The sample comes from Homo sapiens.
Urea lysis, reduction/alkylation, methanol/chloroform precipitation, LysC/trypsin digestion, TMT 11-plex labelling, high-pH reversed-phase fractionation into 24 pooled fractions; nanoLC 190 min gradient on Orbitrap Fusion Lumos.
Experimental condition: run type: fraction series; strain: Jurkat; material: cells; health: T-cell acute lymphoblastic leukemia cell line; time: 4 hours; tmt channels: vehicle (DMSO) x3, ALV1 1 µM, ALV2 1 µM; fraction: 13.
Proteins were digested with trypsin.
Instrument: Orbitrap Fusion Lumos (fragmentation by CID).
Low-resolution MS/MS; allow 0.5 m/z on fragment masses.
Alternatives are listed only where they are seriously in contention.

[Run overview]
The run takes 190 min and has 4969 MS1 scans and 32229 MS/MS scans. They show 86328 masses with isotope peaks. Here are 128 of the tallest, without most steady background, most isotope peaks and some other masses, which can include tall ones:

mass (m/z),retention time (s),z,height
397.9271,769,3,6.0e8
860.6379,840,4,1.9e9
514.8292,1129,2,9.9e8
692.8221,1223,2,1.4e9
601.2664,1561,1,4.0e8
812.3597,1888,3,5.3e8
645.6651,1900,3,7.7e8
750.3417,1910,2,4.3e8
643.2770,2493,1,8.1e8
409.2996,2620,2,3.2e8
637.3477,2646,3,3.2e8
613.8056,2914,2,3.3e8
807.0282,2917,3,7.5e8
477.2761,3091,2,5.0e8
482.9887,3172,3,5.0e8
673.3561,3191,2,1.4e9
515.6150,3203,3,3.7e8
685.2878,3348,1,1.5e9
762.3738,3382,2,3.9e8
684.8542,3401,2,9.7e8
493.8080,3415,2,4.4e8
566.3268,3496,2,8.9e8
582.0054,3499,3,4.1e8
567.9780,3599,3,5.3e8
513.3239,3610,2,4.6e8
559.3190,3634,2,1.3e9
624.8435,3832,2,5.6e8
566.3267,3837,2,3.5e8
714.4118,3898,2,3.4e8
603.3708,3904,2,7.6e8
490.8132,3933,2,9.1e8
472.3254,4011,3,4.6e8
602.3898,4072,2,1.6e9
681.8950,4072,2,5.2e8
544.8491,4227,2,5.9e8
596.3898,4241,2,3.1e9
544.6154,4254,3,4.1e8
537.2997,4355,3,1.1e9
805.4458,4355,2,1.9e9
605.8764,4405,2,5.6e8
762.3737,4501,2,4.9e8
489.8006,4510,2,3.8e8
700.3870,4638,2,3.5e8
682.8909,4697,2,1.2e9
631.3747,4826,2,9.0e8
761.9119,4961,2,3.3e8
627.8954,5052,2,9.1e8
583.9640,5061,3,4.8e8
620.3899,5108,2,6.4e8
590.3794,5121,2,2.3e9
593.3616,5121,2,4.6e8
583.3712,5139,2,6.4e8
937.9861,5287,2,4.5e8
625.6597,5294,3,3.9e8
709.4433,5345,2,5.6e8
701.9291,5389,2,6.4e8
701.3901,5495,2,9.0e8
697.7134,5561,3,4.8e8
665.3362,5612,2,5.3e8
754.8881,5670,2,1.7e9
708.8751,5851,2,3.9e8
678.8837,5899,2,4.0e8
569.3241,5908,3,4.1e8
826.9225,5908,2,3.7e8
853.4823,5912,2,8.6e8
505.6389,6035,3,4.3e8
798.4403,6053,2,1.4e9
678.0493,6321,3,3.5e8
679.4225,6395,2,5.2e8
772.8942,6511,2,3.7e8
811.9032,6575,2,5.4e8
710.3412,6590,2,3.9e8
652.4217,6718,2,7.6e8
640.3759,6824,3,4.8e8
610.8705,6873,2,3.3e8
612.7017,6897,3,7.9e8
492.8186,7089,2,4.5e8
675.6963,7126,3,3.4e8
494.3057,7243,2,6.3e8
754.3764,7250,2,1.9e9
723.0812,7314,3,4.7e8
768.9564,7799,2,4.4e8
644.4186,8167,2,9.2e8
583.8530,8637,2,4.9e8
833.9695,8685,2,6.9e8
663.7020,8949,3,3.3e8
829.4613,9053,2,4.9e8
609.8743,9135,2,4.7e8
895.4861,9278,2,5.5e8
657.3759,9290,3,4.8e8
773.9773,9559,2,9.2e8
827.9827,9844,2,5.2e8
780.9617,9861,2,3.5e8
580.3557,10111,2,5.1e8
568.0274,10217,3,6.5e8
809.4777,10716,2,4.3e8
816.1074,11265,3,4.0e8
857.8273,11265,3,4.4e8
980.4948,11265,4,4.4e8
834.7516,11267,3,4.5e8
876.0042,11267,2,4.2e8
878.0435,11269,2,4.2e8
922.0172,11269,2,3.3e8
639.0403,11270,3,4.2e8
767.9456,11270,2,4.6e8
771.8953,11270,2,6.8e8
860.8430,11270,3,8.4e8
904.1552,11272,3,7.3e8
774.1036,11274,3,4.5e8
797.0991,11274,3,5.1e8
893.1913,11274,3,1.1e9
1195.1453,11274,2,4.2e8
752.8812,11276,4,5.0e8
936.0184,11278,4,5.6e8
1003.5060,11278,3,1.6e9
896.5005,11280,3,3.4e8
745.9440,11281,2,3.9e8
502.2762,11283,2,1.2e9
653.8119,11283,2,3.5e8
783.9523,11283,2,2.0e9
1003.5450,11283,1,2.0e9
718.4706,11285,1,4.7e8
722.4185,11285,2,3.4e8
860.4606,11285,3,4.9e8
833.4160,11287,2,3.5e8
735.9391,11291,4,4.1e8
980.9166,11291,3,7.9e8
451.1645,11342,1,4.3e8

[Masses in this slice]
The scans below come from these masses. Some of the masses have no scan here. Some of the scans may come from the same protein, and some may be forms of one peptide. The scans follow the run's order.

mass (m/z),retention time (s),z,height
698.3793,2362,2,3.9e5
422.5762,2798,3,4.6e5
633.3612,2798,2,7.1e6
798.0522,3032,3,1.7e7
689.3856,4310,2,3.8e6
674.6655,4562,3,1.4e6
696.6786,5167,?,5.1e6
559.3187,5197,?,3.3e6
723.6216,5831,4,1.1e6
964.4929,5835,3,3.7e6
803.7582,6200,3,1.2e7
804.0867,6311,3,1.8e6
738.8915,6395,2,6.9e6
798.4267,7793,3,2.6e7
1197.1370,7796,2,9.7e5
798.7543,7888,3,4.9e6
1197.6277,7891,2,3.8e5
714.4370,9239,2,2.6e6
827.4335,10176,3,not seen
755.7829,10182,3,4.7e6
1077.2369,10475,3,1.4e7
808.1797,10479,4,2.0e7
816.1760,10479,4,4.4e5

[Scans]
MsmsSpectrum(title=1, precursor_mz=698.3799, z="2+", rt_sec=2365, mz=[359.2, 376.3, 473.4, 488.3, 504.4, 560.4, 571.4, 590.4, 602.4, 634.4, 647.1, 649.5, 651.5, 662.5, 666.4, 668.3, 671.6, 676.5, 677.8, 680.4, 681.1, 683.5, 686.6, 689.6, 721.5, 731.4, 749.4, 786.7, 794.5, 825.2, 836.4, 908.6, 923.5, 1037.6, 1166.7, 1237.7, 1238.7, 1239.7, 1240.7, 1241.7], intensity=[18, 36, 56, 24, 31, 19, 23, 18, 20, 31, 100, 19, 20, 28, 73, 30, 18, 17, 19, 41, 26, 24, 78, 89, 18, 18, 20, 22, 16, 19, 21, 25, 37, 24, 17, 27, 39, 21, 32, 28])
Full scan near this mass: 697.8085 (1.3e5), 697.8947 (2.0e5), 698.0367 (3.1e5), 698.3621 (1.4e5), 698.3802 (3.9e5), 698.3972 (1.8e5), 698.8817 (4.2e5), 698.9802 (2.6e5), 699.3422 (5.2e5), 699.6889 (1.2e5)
Ion assignments:
b1	359.2
y1	376.3
y2	473.4
b2	488.3
y3	560.4
b3	602.4
parent-H2O++	689.6
b4-H2O	731.4
b4	749.4
y5	794.5
b5	836.4
y6	908.6
b6	923.5
y7	1037.6
Candidates: {"[TMT6plex]-EENFSSPK[TMT6plex]": 0.99}

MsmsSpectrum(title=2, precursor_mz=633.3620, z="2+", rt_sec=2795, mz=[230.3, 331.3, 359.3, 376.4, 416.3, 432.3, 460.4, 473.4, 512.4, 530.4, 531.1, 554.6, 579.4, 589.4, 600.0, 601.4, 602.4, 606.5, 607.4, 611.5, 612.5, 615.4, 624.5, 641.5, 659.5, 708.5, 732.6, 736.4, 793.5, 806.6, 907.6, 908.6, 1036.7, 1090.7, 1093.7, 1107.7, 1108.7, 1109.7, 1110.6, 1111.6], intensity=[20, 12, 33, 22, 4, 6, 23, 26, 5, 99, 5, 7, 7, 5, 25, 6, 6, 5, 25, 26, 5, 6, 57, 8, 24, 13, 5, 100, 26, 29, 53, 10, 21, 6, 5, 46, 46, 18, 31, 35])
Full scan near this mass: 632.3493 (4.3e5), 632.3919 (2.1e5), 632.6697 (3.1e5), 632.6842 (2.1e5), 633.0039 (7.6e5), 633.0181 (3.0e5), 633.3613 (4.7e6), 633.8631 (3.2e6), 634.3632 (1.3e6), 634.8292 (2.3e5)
Ion assignments:
a1	331.3
b1	359.3
y1	376.4
a2	432.3
b2	460.4
y2	473.4
y3-H2O	512.4
y3	530.4
a3	579.4
b3-H2O	589.4
b3	607.4
parent-H2O++	624.5
y4-H2O	641.5
y4	659.5
a4	708.5
b4	736.4
b5	793.5
y5	806.6
y6	907.6
y6 isotope	908.6
Candidates: {"[TMT6plex]-ETFEGPK[TMT6plex]": 0.99}

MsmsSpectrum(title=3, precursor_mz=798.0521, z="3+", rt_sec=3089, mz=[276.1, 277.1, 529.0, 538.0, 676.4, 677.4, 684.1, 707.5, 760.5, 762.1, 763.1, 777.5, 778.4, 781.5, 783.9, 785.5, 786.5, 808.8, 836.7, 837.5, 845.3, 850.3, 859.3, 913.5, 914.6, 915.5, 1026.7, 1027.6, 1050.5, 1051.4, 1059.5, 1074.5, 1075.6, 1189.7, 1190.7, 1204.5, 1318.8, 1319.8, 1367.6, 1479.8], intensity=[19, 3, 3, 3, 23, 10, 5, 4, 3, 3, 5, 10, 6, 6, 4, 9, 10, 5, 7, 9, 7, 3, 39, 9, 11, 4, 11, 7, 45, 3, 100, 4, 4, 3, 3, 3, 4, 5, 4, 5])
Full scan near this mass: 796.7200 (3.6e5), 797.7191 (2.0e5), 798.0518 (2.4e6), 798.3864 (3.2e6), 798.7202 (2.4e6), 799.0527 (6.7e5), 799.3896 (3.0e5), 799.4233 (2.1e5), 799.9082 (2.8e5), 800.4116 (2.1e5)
Ion assignments:
y2	276.1
y9++	538.0
y6	676.4
y6 isotope	677.4
y7	777.5
y7 isotope	778.4
b5	785.5
b12++	808.8
b13++	859.3
b7	913.5
y8	914.6
y8 isotope	915.5
b8	1026.7
b8 isotope	1027.6
b17-H2O++ or b17-NH3++	1050.5
y9	1074.5
b9	1189.7
b10	1318.8
y12	1479.8
Candidates: {"[TMT6plex]-LQAQDAGIYEC[Carbamidomethyl]HTPSTDTR": 0.99}

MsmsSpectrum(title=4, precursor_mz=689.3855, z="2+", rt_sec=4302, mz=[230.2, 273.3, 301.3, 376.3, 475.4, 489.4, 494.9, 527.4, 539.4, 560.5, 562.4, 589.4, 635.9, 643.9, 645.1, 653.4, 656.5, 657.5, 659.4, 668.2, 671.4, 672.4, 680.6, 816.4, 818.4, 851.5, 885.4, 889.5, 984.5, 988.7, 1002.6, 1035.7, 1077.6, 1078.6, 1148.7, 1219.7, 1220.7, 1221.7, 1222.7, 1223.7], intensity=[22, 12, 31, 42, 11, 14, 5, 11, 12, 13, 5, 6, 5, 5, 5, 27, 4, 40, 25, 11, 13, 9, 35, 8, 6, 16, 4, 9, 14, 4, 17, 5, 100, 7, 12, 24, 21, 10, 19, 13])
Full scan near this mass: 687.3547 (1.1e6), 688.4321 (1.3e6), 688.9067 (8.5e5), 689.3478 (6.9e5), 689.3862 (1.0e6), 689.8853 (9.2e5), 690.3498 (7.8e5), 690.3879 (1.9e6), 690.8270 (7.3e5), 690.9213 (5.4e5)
Ion assignments:
a1	273.3
b1	301.3
y1	376.3
y2	489.4
b3	527.4
y7++	539.4
y3	560.5
a4	659.4
parent-H2O++	680.6
b5	818.4
y5	851.5
b6	889.5
b7-H2O	984.5
b7	1002.6
y7	1077.6
y7 isotope	1078.6
Candidates: {"[TMT6plex]-APEC[Carbamidomethyl]MALK[TMT6plex]": 0.95}

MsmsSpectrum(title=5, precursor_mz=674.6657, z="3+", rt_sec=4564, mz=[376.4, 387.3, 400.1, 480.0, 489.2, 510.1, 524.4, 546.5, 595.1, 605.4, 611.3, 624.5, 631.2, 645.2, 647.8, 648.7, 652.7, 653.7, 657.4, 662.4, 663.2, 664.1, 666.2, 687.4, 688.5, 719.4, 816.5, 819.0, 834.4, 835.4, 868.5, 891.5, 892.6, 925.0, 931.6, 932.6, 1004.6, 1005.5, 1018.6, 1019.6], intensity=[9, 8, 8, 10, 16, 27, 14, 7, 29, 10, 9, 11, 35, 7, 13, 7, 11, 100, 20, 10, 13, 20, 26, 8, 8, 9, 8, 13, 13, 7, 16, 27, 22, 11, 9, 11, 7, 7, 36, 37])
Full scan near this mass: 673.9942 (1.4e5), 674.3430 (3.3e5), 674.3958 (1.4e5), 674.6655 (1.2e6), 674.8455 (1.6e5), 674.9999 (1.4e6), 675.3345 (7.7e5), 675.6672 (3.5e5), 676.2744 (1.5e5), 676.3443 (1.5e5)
Ion assignments:
y3	387.3
y8++	510.1
y4	524.4
b9++	546.5
y10++ or b10-H2O++	595.1
b3	605.4
y11++	652.7
b4	662.4
y5	687.4
b5	719.4
b6	834.4
b6 isotope	835.4
b7	891.5
y7	931.6
b8	1004.6
y8	1018.6
Candidates: {"[TMT6plex]-DM[Oxidation]LGGN[Deamidated]GISDEYHVIR": 0.98}

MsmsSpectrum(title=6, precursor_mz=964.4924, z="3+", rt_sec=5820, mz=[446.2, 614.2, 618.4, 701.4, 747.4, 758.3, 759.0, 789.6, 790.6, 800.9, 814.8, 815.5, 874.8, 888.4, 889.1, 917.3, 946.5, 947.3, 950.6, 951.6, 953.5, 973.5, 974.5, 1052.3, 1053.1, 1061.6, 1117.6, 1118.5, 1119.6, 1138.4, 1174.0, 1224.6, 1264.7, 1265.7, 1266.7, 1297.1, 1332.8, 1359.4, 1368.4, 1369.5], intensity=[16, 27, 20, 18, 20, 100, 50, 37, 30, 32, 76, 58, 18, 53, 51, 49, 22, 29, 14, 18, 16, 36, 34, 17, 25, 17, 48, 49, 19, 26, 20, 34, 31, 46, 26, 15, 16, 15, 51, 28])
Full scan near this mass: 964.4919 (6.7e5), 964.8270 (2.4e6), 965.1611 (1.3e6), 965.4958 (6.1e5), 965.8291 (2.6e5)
Ion assignments:
y4	446.2
b8++	614.2
y6	618.4
y7	747.4
b11++	758.3
b3	789.6
b12++	814.8
b13++	888.4
y9	973.5
y21++	1052.3
y11	1117.6
y12	1264.7
b23++	1359.4
Candidates: {"[TMT6plex]-AMK[TMT6plex]PPGGESSNLFGSPEEATPSSR": 0.90}

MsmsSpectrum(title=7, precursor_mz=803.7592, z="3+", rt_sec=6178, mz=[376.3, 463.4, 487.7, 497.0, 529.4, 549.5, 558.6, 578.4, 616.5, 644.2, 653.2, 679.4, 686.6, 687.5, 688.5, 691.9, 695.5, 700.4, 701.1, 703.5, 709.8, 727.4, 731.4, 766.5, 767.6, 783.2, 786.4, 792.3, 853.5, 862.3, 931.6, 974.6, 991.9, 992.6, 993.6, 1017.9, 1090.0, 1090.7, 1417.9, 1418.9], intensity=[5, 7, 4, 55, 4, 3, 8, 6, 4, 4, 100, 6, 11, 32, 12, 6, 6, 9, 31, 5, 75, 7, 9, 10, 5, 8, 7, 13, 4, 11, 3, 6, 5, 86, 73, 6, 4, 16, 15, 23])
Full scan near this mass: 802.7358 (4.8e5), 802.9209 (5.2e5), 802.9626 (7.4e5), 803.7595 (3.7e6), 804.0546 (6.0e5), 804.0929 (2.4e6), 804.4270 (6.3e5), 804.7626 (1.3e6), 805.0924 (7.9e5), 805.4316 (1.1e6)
Ion assignments:
y1	376.3
y2	463.4
y7++	497.0
b3	529.4
b9-H2O++	558.6
y3	578.4
b4	616.5
b11++	653.2
y4	679.4
b5	687.5
b5 isotope	688.5
b12-H2O++	700.4
b12++	709.8
y5	766.5
y5 isotope	767.6
y14++	862.3
b7	931.6
y7	992.6
b12	1417.9
Candidates: {"[TMT6plex]-VSLSAPM[Oxidation]TTNGLPESTDSK[TMT6plex]": 0.99}

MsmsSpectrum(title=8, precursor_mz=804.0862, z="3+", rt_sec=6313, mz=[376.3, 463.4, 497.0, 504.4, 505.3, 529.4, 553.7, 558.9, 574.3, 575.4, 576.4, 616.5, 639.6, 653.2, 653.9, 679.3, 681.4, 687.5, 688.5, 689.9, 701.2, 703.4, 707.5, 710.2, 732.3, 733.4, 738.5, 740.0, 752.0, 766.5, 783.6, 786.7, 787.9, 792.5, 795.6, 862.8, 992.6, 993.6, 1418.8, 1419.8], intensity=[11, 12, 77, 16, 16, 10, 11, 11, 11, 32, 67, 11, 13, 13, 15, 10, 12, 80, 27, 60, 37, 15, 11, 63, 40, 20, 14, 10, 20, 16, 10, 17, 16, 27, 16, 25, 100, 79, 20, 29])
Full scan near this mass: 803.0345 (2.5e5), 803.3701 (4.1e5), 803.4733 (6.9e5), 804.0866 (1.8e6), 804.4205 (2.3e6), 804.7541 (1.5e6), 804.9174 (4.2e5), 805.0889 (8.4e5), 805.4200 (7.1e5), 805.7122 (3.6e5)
Compared with scan 7, the neutral mass is about 0.98 Da heavier. Shared peaks include that scan's b11++, b12++, y1, y2, y4, y5, y7 and y7++.
Ion assignments:
y1	376.3
y2	463.4
y7++	497.0
b3	529.4
y8++	553.7
b4	616.5
y10++	639.6
b11++	653.2
y4	679.3
b5	687.5
b5 isotope	688.5
y11++	689.9
b12-H2O++	701.2
b12++	710.2
y5	766.5
y14++	862.8
y7	992.6
y7 isotope	993.6
b12	1418.8
Candidates: {"[TMT6plex]-VSLSAPM[Oxidation]TTN[Deamidated]GLPESTDSK[TMT6plex]": 0.90}

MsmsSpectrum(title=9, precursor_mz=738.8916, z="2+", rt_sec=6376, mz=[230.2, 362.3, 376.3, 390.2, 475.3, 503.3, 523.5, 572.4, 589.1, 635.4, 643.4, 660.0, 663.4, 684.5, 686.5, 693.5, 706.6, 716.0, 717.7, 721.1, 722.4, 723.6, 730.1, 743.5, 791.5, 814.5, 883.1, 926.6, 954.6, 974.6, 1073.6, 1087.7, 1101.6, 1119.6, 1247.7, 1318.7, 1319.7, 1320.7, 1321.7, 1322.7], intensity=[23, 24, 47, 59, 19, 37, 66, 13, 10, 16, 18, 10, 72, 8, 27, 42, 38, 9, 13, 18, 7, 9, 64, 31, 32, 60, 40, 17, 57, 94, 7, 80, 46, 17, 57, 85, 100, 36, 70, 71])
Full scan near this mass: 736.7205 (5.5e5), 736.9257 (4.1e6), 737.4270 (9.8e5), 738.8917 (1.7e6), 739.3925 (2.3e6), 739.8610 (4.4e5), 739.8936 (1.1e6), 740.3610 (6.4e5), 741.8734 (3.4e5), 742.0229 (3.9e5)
Ion assignments:
a1	362.3
y1	376.3
b1	390.2
a2	475.3
b2	503.3
y2	523.5
a3	635.4
b3	663.4
y3	686.5
parent-H2O++	730.1
y4	743.5
b5	791.5
y5	814.5
a6	926.6
b6	954.6
y6	974.6
a7	1073.6
y7	1087.7
b7	1101.6
Candidates: {"[TMT6plex]-C[Carbamidomethyl]LC[Carbamidomethyl]AGYFK[TMT6plex]": 0.99}

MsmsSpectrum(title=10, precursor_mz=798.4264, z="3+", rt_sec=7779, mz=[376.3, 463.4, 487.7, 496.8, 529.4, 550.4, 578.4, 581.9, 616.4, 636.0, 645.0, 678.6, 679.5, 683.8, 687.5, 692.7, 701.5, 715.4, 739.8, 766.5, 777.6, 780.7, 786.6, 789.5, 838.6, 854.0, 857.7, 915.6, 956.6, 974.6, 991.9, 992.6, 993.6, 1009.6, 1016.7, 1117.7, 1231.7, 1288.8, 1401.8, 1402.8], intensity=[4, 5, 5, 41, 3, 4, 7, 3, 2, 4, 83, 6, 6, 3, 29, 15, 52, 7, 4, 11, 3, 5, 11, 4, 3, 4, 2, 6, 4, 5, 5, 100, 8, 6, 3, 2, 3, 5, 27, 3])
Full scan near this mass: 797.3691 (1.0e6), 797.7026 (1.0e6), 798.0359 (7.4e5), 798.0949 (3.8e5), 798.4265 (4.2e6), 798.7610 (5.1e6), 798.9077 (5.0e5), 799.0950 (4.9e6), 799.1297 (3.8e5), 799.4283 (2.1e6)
Compared with scan 7, this peptide measures about 16.00 Da lighter. Recurring here: scan 7's b3, b5, y1, y2, y3, y5, y7 and y7++. Shifted by that mass, divided by the ion's charge: that scan's b7 to 915.6, b11++ to 645.0, b12 to 1401.8, b12++ to 701.5, y14++ to 854.0.
Ion assignments:
y1	376.3
y2	463.4
y7++	496.8
b3	529.4
b9-H2O++	550.4
y3	578.4
y9++	581.9
b11-H2O++	636.0
b11++	645.0
b5	687.5
b12-H2O++	692.7
b12++	701.5
y5	766.5
y14++	854.0
b7	915.6
y7-H2O	974.6
y7	992.6
y7 isotope	993.6
b18++	1009.6
b8	1016.7
b9	1117.7
b10	1231.7
b11	1288.8
b12	1401.8
b12 isotope	1402.8
Candidates: {"[TMT6plex]-VSLSAPMTTNGLPESTDSK[TMT6plex]": 0.99}

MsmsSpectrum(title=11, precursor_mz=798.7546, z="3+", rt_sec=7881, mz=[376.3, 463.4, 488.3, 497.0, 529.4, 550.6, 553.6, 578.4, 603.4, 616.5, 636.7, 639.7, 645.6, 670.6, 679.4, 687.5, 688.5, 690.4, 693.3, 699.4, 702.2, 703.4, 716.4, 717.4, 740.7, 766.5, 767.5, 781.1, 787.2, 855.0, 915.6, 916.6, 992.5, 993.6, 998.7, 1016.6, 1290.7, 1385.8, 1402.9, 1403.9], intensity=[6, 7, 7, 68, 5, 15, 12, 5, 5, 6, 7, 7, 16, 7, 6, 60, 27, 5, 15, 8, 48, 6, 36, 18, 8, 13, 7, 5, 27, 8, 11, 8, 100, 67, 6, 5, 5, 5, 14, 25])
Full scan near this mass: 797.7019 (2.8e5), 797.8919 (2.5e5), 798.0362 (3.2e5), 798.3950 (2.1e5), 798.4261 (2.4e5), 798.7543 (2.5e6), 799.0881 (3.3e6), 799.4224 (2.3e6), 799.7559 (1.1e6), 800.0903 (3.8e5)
Compared with scan 10, this peptide measures about 0.98 Da heavier. Recurring here: scan 10's b7, b8, y1, y2, y3, y5, y7 and y7++.
Ion assignments:
y1	376.3
y2	463.4
y7++	497.0
b3	529.4
b9-H2O++	550.6
y8++	553.6
y3	578.4
b4	616.5
y10++	639.7
b11++	645.6
y4	679.4
b5	687.5
b5 isotope	688.5
b12++	702.2
y12++	740.7
y5	766.5
y5 isotope	767.5
b7	915.6
y7	992.5
y7 isotope	993.6
b8-H2O	998.7
b8	1016.6
b12-NH3	1385.8
b12	1402.9
Candidates: {"[TMT6plex]-VSLSAPMTTN[Deamidated]GLPESTDSK[TMT6plex]": 0.95}

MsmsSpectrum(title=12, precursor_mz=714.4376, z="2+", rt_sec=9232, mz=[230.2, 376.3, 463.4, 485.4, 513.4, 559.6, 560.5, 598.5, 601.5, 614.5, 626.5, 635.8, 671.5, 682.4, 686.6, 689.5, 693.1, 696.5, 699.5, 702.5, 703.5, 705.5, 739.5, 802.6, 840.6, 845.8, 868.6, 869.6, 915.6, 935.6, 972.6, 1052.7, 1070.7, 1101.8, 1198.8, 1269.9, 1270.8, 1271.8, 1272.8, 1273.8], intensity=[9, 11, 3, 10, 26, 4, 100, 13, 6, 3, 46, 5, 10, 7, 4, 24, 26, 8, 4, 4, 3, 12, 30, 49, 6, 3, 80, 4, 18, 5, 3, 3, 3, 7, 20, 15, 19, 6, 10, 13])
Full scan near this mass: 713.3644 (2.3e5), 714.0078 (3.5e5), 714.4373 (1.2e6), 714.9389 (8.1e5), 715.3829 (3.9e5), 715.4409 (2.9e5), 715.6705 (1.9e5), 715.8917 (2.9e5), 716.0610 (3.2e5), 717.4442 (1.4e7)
Ion assignments:
y1	376.3
y2	463.4
a2	485.4
b2	513.4
y3	560.5
a3	598.5
b3	626.5
y4-H2O	671.5
y4	689.5
parent-H2O++	705.5
b4	739.5
y5	802.6
a5	840.6
b5	868.6
b5 isotope	869.6
y6	915.6
b7	1052.7
y7	1101.8
Candidates: {"[TMT6plex]-PWILEPSK[TMT6plex]": 0.99}

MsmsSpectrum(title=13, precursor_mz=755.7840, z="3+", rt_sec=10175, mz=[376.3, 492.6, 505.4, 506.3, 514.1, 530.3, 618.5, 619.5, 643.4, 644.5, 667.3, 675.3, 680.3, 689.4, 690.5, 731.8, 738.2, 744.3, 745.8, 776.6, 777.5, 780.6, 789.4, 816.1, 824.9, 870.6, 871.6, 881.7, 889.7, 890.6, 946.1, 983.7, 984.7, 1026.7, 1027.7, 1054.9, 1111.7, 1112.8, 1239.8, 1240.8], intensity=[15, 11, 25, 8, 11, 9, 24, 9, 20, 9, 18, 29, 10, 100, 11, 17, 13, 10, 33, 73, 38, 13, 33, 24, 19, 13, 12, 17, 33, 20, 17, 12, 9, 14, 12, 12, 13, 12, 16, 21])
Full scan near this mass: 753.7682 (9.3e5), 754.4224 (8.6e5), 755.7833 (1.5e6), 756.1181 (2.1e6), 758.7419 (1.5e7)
Ion assignments:
y1	376.3
y2	505.4
y2 isotope	506.3
y7++	514.1
b3	530.3
y3	618.5
y3 isotope	619.5
b4	643.4
b4 isotope	644.5
y4 or b10++	689.4
b11++	745.8
y5	776.6
y5 isotope	777.5
b12++	789.4
b13++	824.9
b6	870.6
y6	889.7
y6 isotope	890.6
b7	983.7
b7 isotope	984.7
y7	1026.7
b8	1111.7
b9	1239.8
Candidates: {"[TMT6plex]-TAQILNLQQHLSALEK[TMT6plex]": 0.99}

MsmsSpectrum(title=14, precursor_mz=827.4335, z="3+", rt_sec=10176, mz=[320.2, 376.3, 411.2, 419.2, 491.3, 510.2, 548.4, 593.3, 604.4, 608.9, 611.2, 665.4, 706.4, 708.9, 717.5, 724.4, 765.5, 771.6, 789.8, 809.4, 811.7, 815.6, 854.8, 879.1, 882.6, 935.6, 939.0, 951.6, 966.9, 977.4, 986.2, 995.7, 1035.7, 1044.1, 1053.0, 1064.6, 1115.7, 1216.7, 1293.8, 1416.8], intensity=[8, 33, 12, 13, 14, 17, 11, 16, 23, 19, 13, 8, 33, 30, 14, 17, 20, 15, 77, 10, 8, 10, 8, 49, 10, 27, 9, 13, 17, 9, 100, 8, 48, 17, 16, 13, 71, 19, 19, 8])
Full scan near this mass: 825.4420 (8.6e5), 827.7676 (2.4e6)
Ion assignments:
y1	376.3
b3	411.2
y2	491.3
b4	510.2
b5-H2O	593.3
y3	604.4
y8++	608.9
b5	611.2
y9++	665.4
b6-H2O	706.4
y10++	708.9
y4	717.5
b6	724.4
y11++	765.5
y18+++	789.8
y5	854.8
y13++	879.1
b15++	882.6
y14++	935.6
b16++	939.0
b8 or y6-H2O	951.6
y15++	986.2
b17++	995.7
y16++	1035.7
b18-H2O++	1044.1
b18++	1053.0
b9	1064.6
y17++	1115.7
y8	1216.7
y10	1416.8
Candidates: {"[Acetyl]-AHC[Carbamidomethyl]VTLVQLSISC[Carbamidomethyl]DHLIDK[TMT6plex]": 0.99}

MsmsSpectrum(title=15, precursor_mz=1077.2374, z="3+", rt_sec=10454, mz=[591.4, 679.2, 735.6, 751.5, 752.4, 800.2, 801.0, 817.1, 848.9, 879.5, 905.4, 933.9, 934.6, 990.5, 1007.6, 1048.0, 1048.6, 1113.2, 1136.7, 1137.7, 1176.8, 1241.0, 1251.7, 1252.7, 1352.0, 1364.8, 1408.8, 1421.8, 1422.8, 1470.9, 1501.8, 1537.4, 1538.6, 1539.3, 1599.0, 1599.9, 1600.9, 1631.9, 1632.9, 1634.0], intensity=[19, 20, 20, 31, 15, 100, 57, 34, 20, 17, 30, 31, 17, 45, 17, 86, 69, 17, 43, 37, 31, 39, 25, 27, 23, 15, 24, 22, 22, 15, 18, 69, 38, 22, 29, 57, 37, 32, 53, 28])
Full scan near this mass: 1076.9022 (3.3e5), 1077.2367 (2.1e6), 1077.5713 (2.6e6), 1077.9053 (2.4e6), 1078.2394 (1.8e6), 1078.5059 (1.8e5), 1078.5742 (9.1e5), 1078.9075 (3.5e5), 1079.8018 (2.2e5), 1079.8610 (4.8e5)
Ion assignments:
y3	591.4
b10++	679.2
b11++	735.6
y4	751.5
y4 isotope	752.4
b12++	800.2
b13++	848.9
y5	879.5
b14++	905.4
b15++	933.9
b16++	990.5
y6	1007.6
b17++	1048.0
y7	1136.7
y7 isotope	1137.7
y8	1251.7
y9	1364.8
y10	1421.8
y10 isotope	1422.8
b12	1599.0
y12	1631.9
Candidates: {"[TMT6plex]-WLSTRPEVASIEPLGLDEQQC[Carbamidomethyl]SQK[TMT6plex]": 0.99}

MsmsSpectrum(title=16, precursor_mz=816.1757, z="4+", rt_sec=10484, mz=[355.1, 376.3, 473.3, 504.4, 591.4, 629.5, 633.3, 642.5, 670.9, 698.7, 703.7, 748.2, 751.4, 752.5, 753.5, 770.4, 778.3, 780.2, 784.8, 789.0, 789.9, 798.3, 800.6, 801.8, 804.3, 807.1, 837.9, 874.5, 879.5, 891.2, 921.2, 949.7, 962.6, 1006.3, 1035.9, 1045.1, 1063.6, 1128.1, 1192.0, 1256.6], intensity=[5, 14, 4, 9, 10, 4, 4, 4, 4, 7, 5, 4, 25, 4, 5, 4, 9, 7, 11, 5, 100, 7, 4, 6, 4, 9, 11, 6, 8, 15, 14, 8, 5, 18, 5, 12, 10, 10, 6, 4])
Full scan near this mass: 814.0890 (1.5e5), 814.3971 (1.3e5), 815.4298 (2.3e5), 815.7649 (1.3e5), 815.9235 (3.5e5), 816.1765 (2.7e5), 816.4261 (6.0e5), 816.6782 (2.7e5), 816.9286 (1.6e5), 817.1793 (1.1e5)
Ion assignments:
y1	376.3
y2	504.4
y3	591.4
y4	751.4
y4 isotope	752.5
b12-H2O++	807.1
y5	879.5
b14++	921.2
b15++	949.7
b16++	1006.3
b17++	1063.6
b18++	1128.1
Candidates: {"[TMT6plex]-W[Dioxidation]LSTRPEVASIEPLGLDEQQC[Carbamidomethyl]SQK[TMT6plex]": 0.30}

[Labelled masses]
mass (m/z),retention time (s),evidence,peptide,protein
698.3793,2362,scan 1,[TMT6plex]-EENFSSPK[TMT6plex],SMC6
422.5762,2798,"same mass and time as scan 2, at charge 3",[TMT6plex]-ETFEGPK[TMT6plex],DHX40
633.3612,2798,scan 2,[TMT6plex]-ETFEGPK[TMT6plex],DHX40
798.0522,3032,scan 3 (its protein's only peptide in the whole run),[TMT6plex]-LQAQDAGIYEC[Carbamidomethyl]HTPSTDTR,IGSF8 (rests on one peptide)
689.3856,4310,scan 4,[TMT6plex]-APEC[Carbamidomethyl]MALK[TMT6plex],SMC6
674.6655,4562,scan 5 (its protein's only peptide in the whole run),[TMT6plex]-DM[Oxidation]LGGN[Deamidated]GISDEYHVIR,GCDH (rests on one peptide)
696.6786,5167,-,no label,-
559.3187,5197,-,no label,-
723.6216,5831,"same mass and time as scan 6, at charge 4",[TMT6plex]-AMK[TMT6plex]PPGGESSNLFGSPEEATPSSR,JPT2
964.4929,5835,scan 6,[TMT6plex]-AMK[TMT6plex]PPGGESSNLFGSPEEATPSSR,JPT2
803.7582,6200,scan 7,[TMT6plex]-VSLSAPM[Oxidation]TTNGLPESTDSK[TMT6plex],PPP4R2
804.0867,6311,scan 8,[TMT6plex]-VSLSAPM[Oxidation]TTN[Deamidated]GLPESTDSK[TMT6plex],PPP4R2
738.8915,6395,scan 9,[TMT6plex]-C[Carbamidomethyl]LC[Carbamidomethyl]AGYFK[TMT6plex],DHX40
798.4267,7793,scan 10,[TMT6plex]-VSLSAPMTTNGLPESTDSK[TMT6plex],PPP4R2
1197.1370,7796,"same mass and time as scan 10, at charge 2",[TMT6plex]-VSLSAPMTTNGLPESTDSK[TMT6plex],PPP4R2
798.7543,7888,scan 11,[TMT6plex]-VSLSAPMTTN[Deamidated]GLPESTDSK[TMT6plex],PPP4R2
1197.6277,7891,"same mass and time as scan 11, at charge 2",[TMT6plex]-VSLSAPMTTN[Deamidated]GLPESTDSK[TMT6plex],PPP4R2
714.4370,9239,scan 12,[TMT6plex]-PWILEPSK[TMT6plex],NUP210
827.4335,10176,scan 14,[Acetyl]-AHC[Carbamidomethyl]VTLVQLSISC[Carbamidomethyl]DHLIDK[TMT6plex],CPNE1
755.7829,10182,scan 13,[TMT6plex]-TAQILNLQQHLSALEK[TMT6plex],SMC6
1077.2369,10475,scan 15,[TMT6plex]-WLSTRPEVASIEPLGLDEQQC[Carbamidomethyl]SQK[TMT6plex],NUP210
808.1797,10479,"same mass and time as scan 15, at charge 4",[TMT6plex]-WLSTRPEVASIEPLGLDEQQC[Carbamidomethyl]SQK[TMT6plex],NUP210
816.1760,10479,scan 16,[TMT6plex]-W[Dioxidation]LSTRPEVASIEPLGLDEQQC[Carbamidomethyl]SQK[TMT6plex] (only a guess),"NUP210, if the peptide is right"

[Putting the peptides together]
- Scans 1, 4 and 13: 3 peptides of Structural maintenance of chromosomes protein 6 (SMC6, Q96SB8). These scans cover residues 6-13, 343-350 and 679-694 of its 1091 residues.
- Scans 2 and 9: 2 peptides of Probable ATP-dependent RNA helicase DHX40 (DHX40, Q8IX18). These scans cover residues 609-615 and 622-629 of its 779 residues.
- Scans 12 and 15: 2 peptides of Nuclear pore membrane glycoprotein 210 (NUP210, Q8TEM1). These scans cover residues 56-79 and 670-677 of its 1887 residues. Scan 16 may belong here too.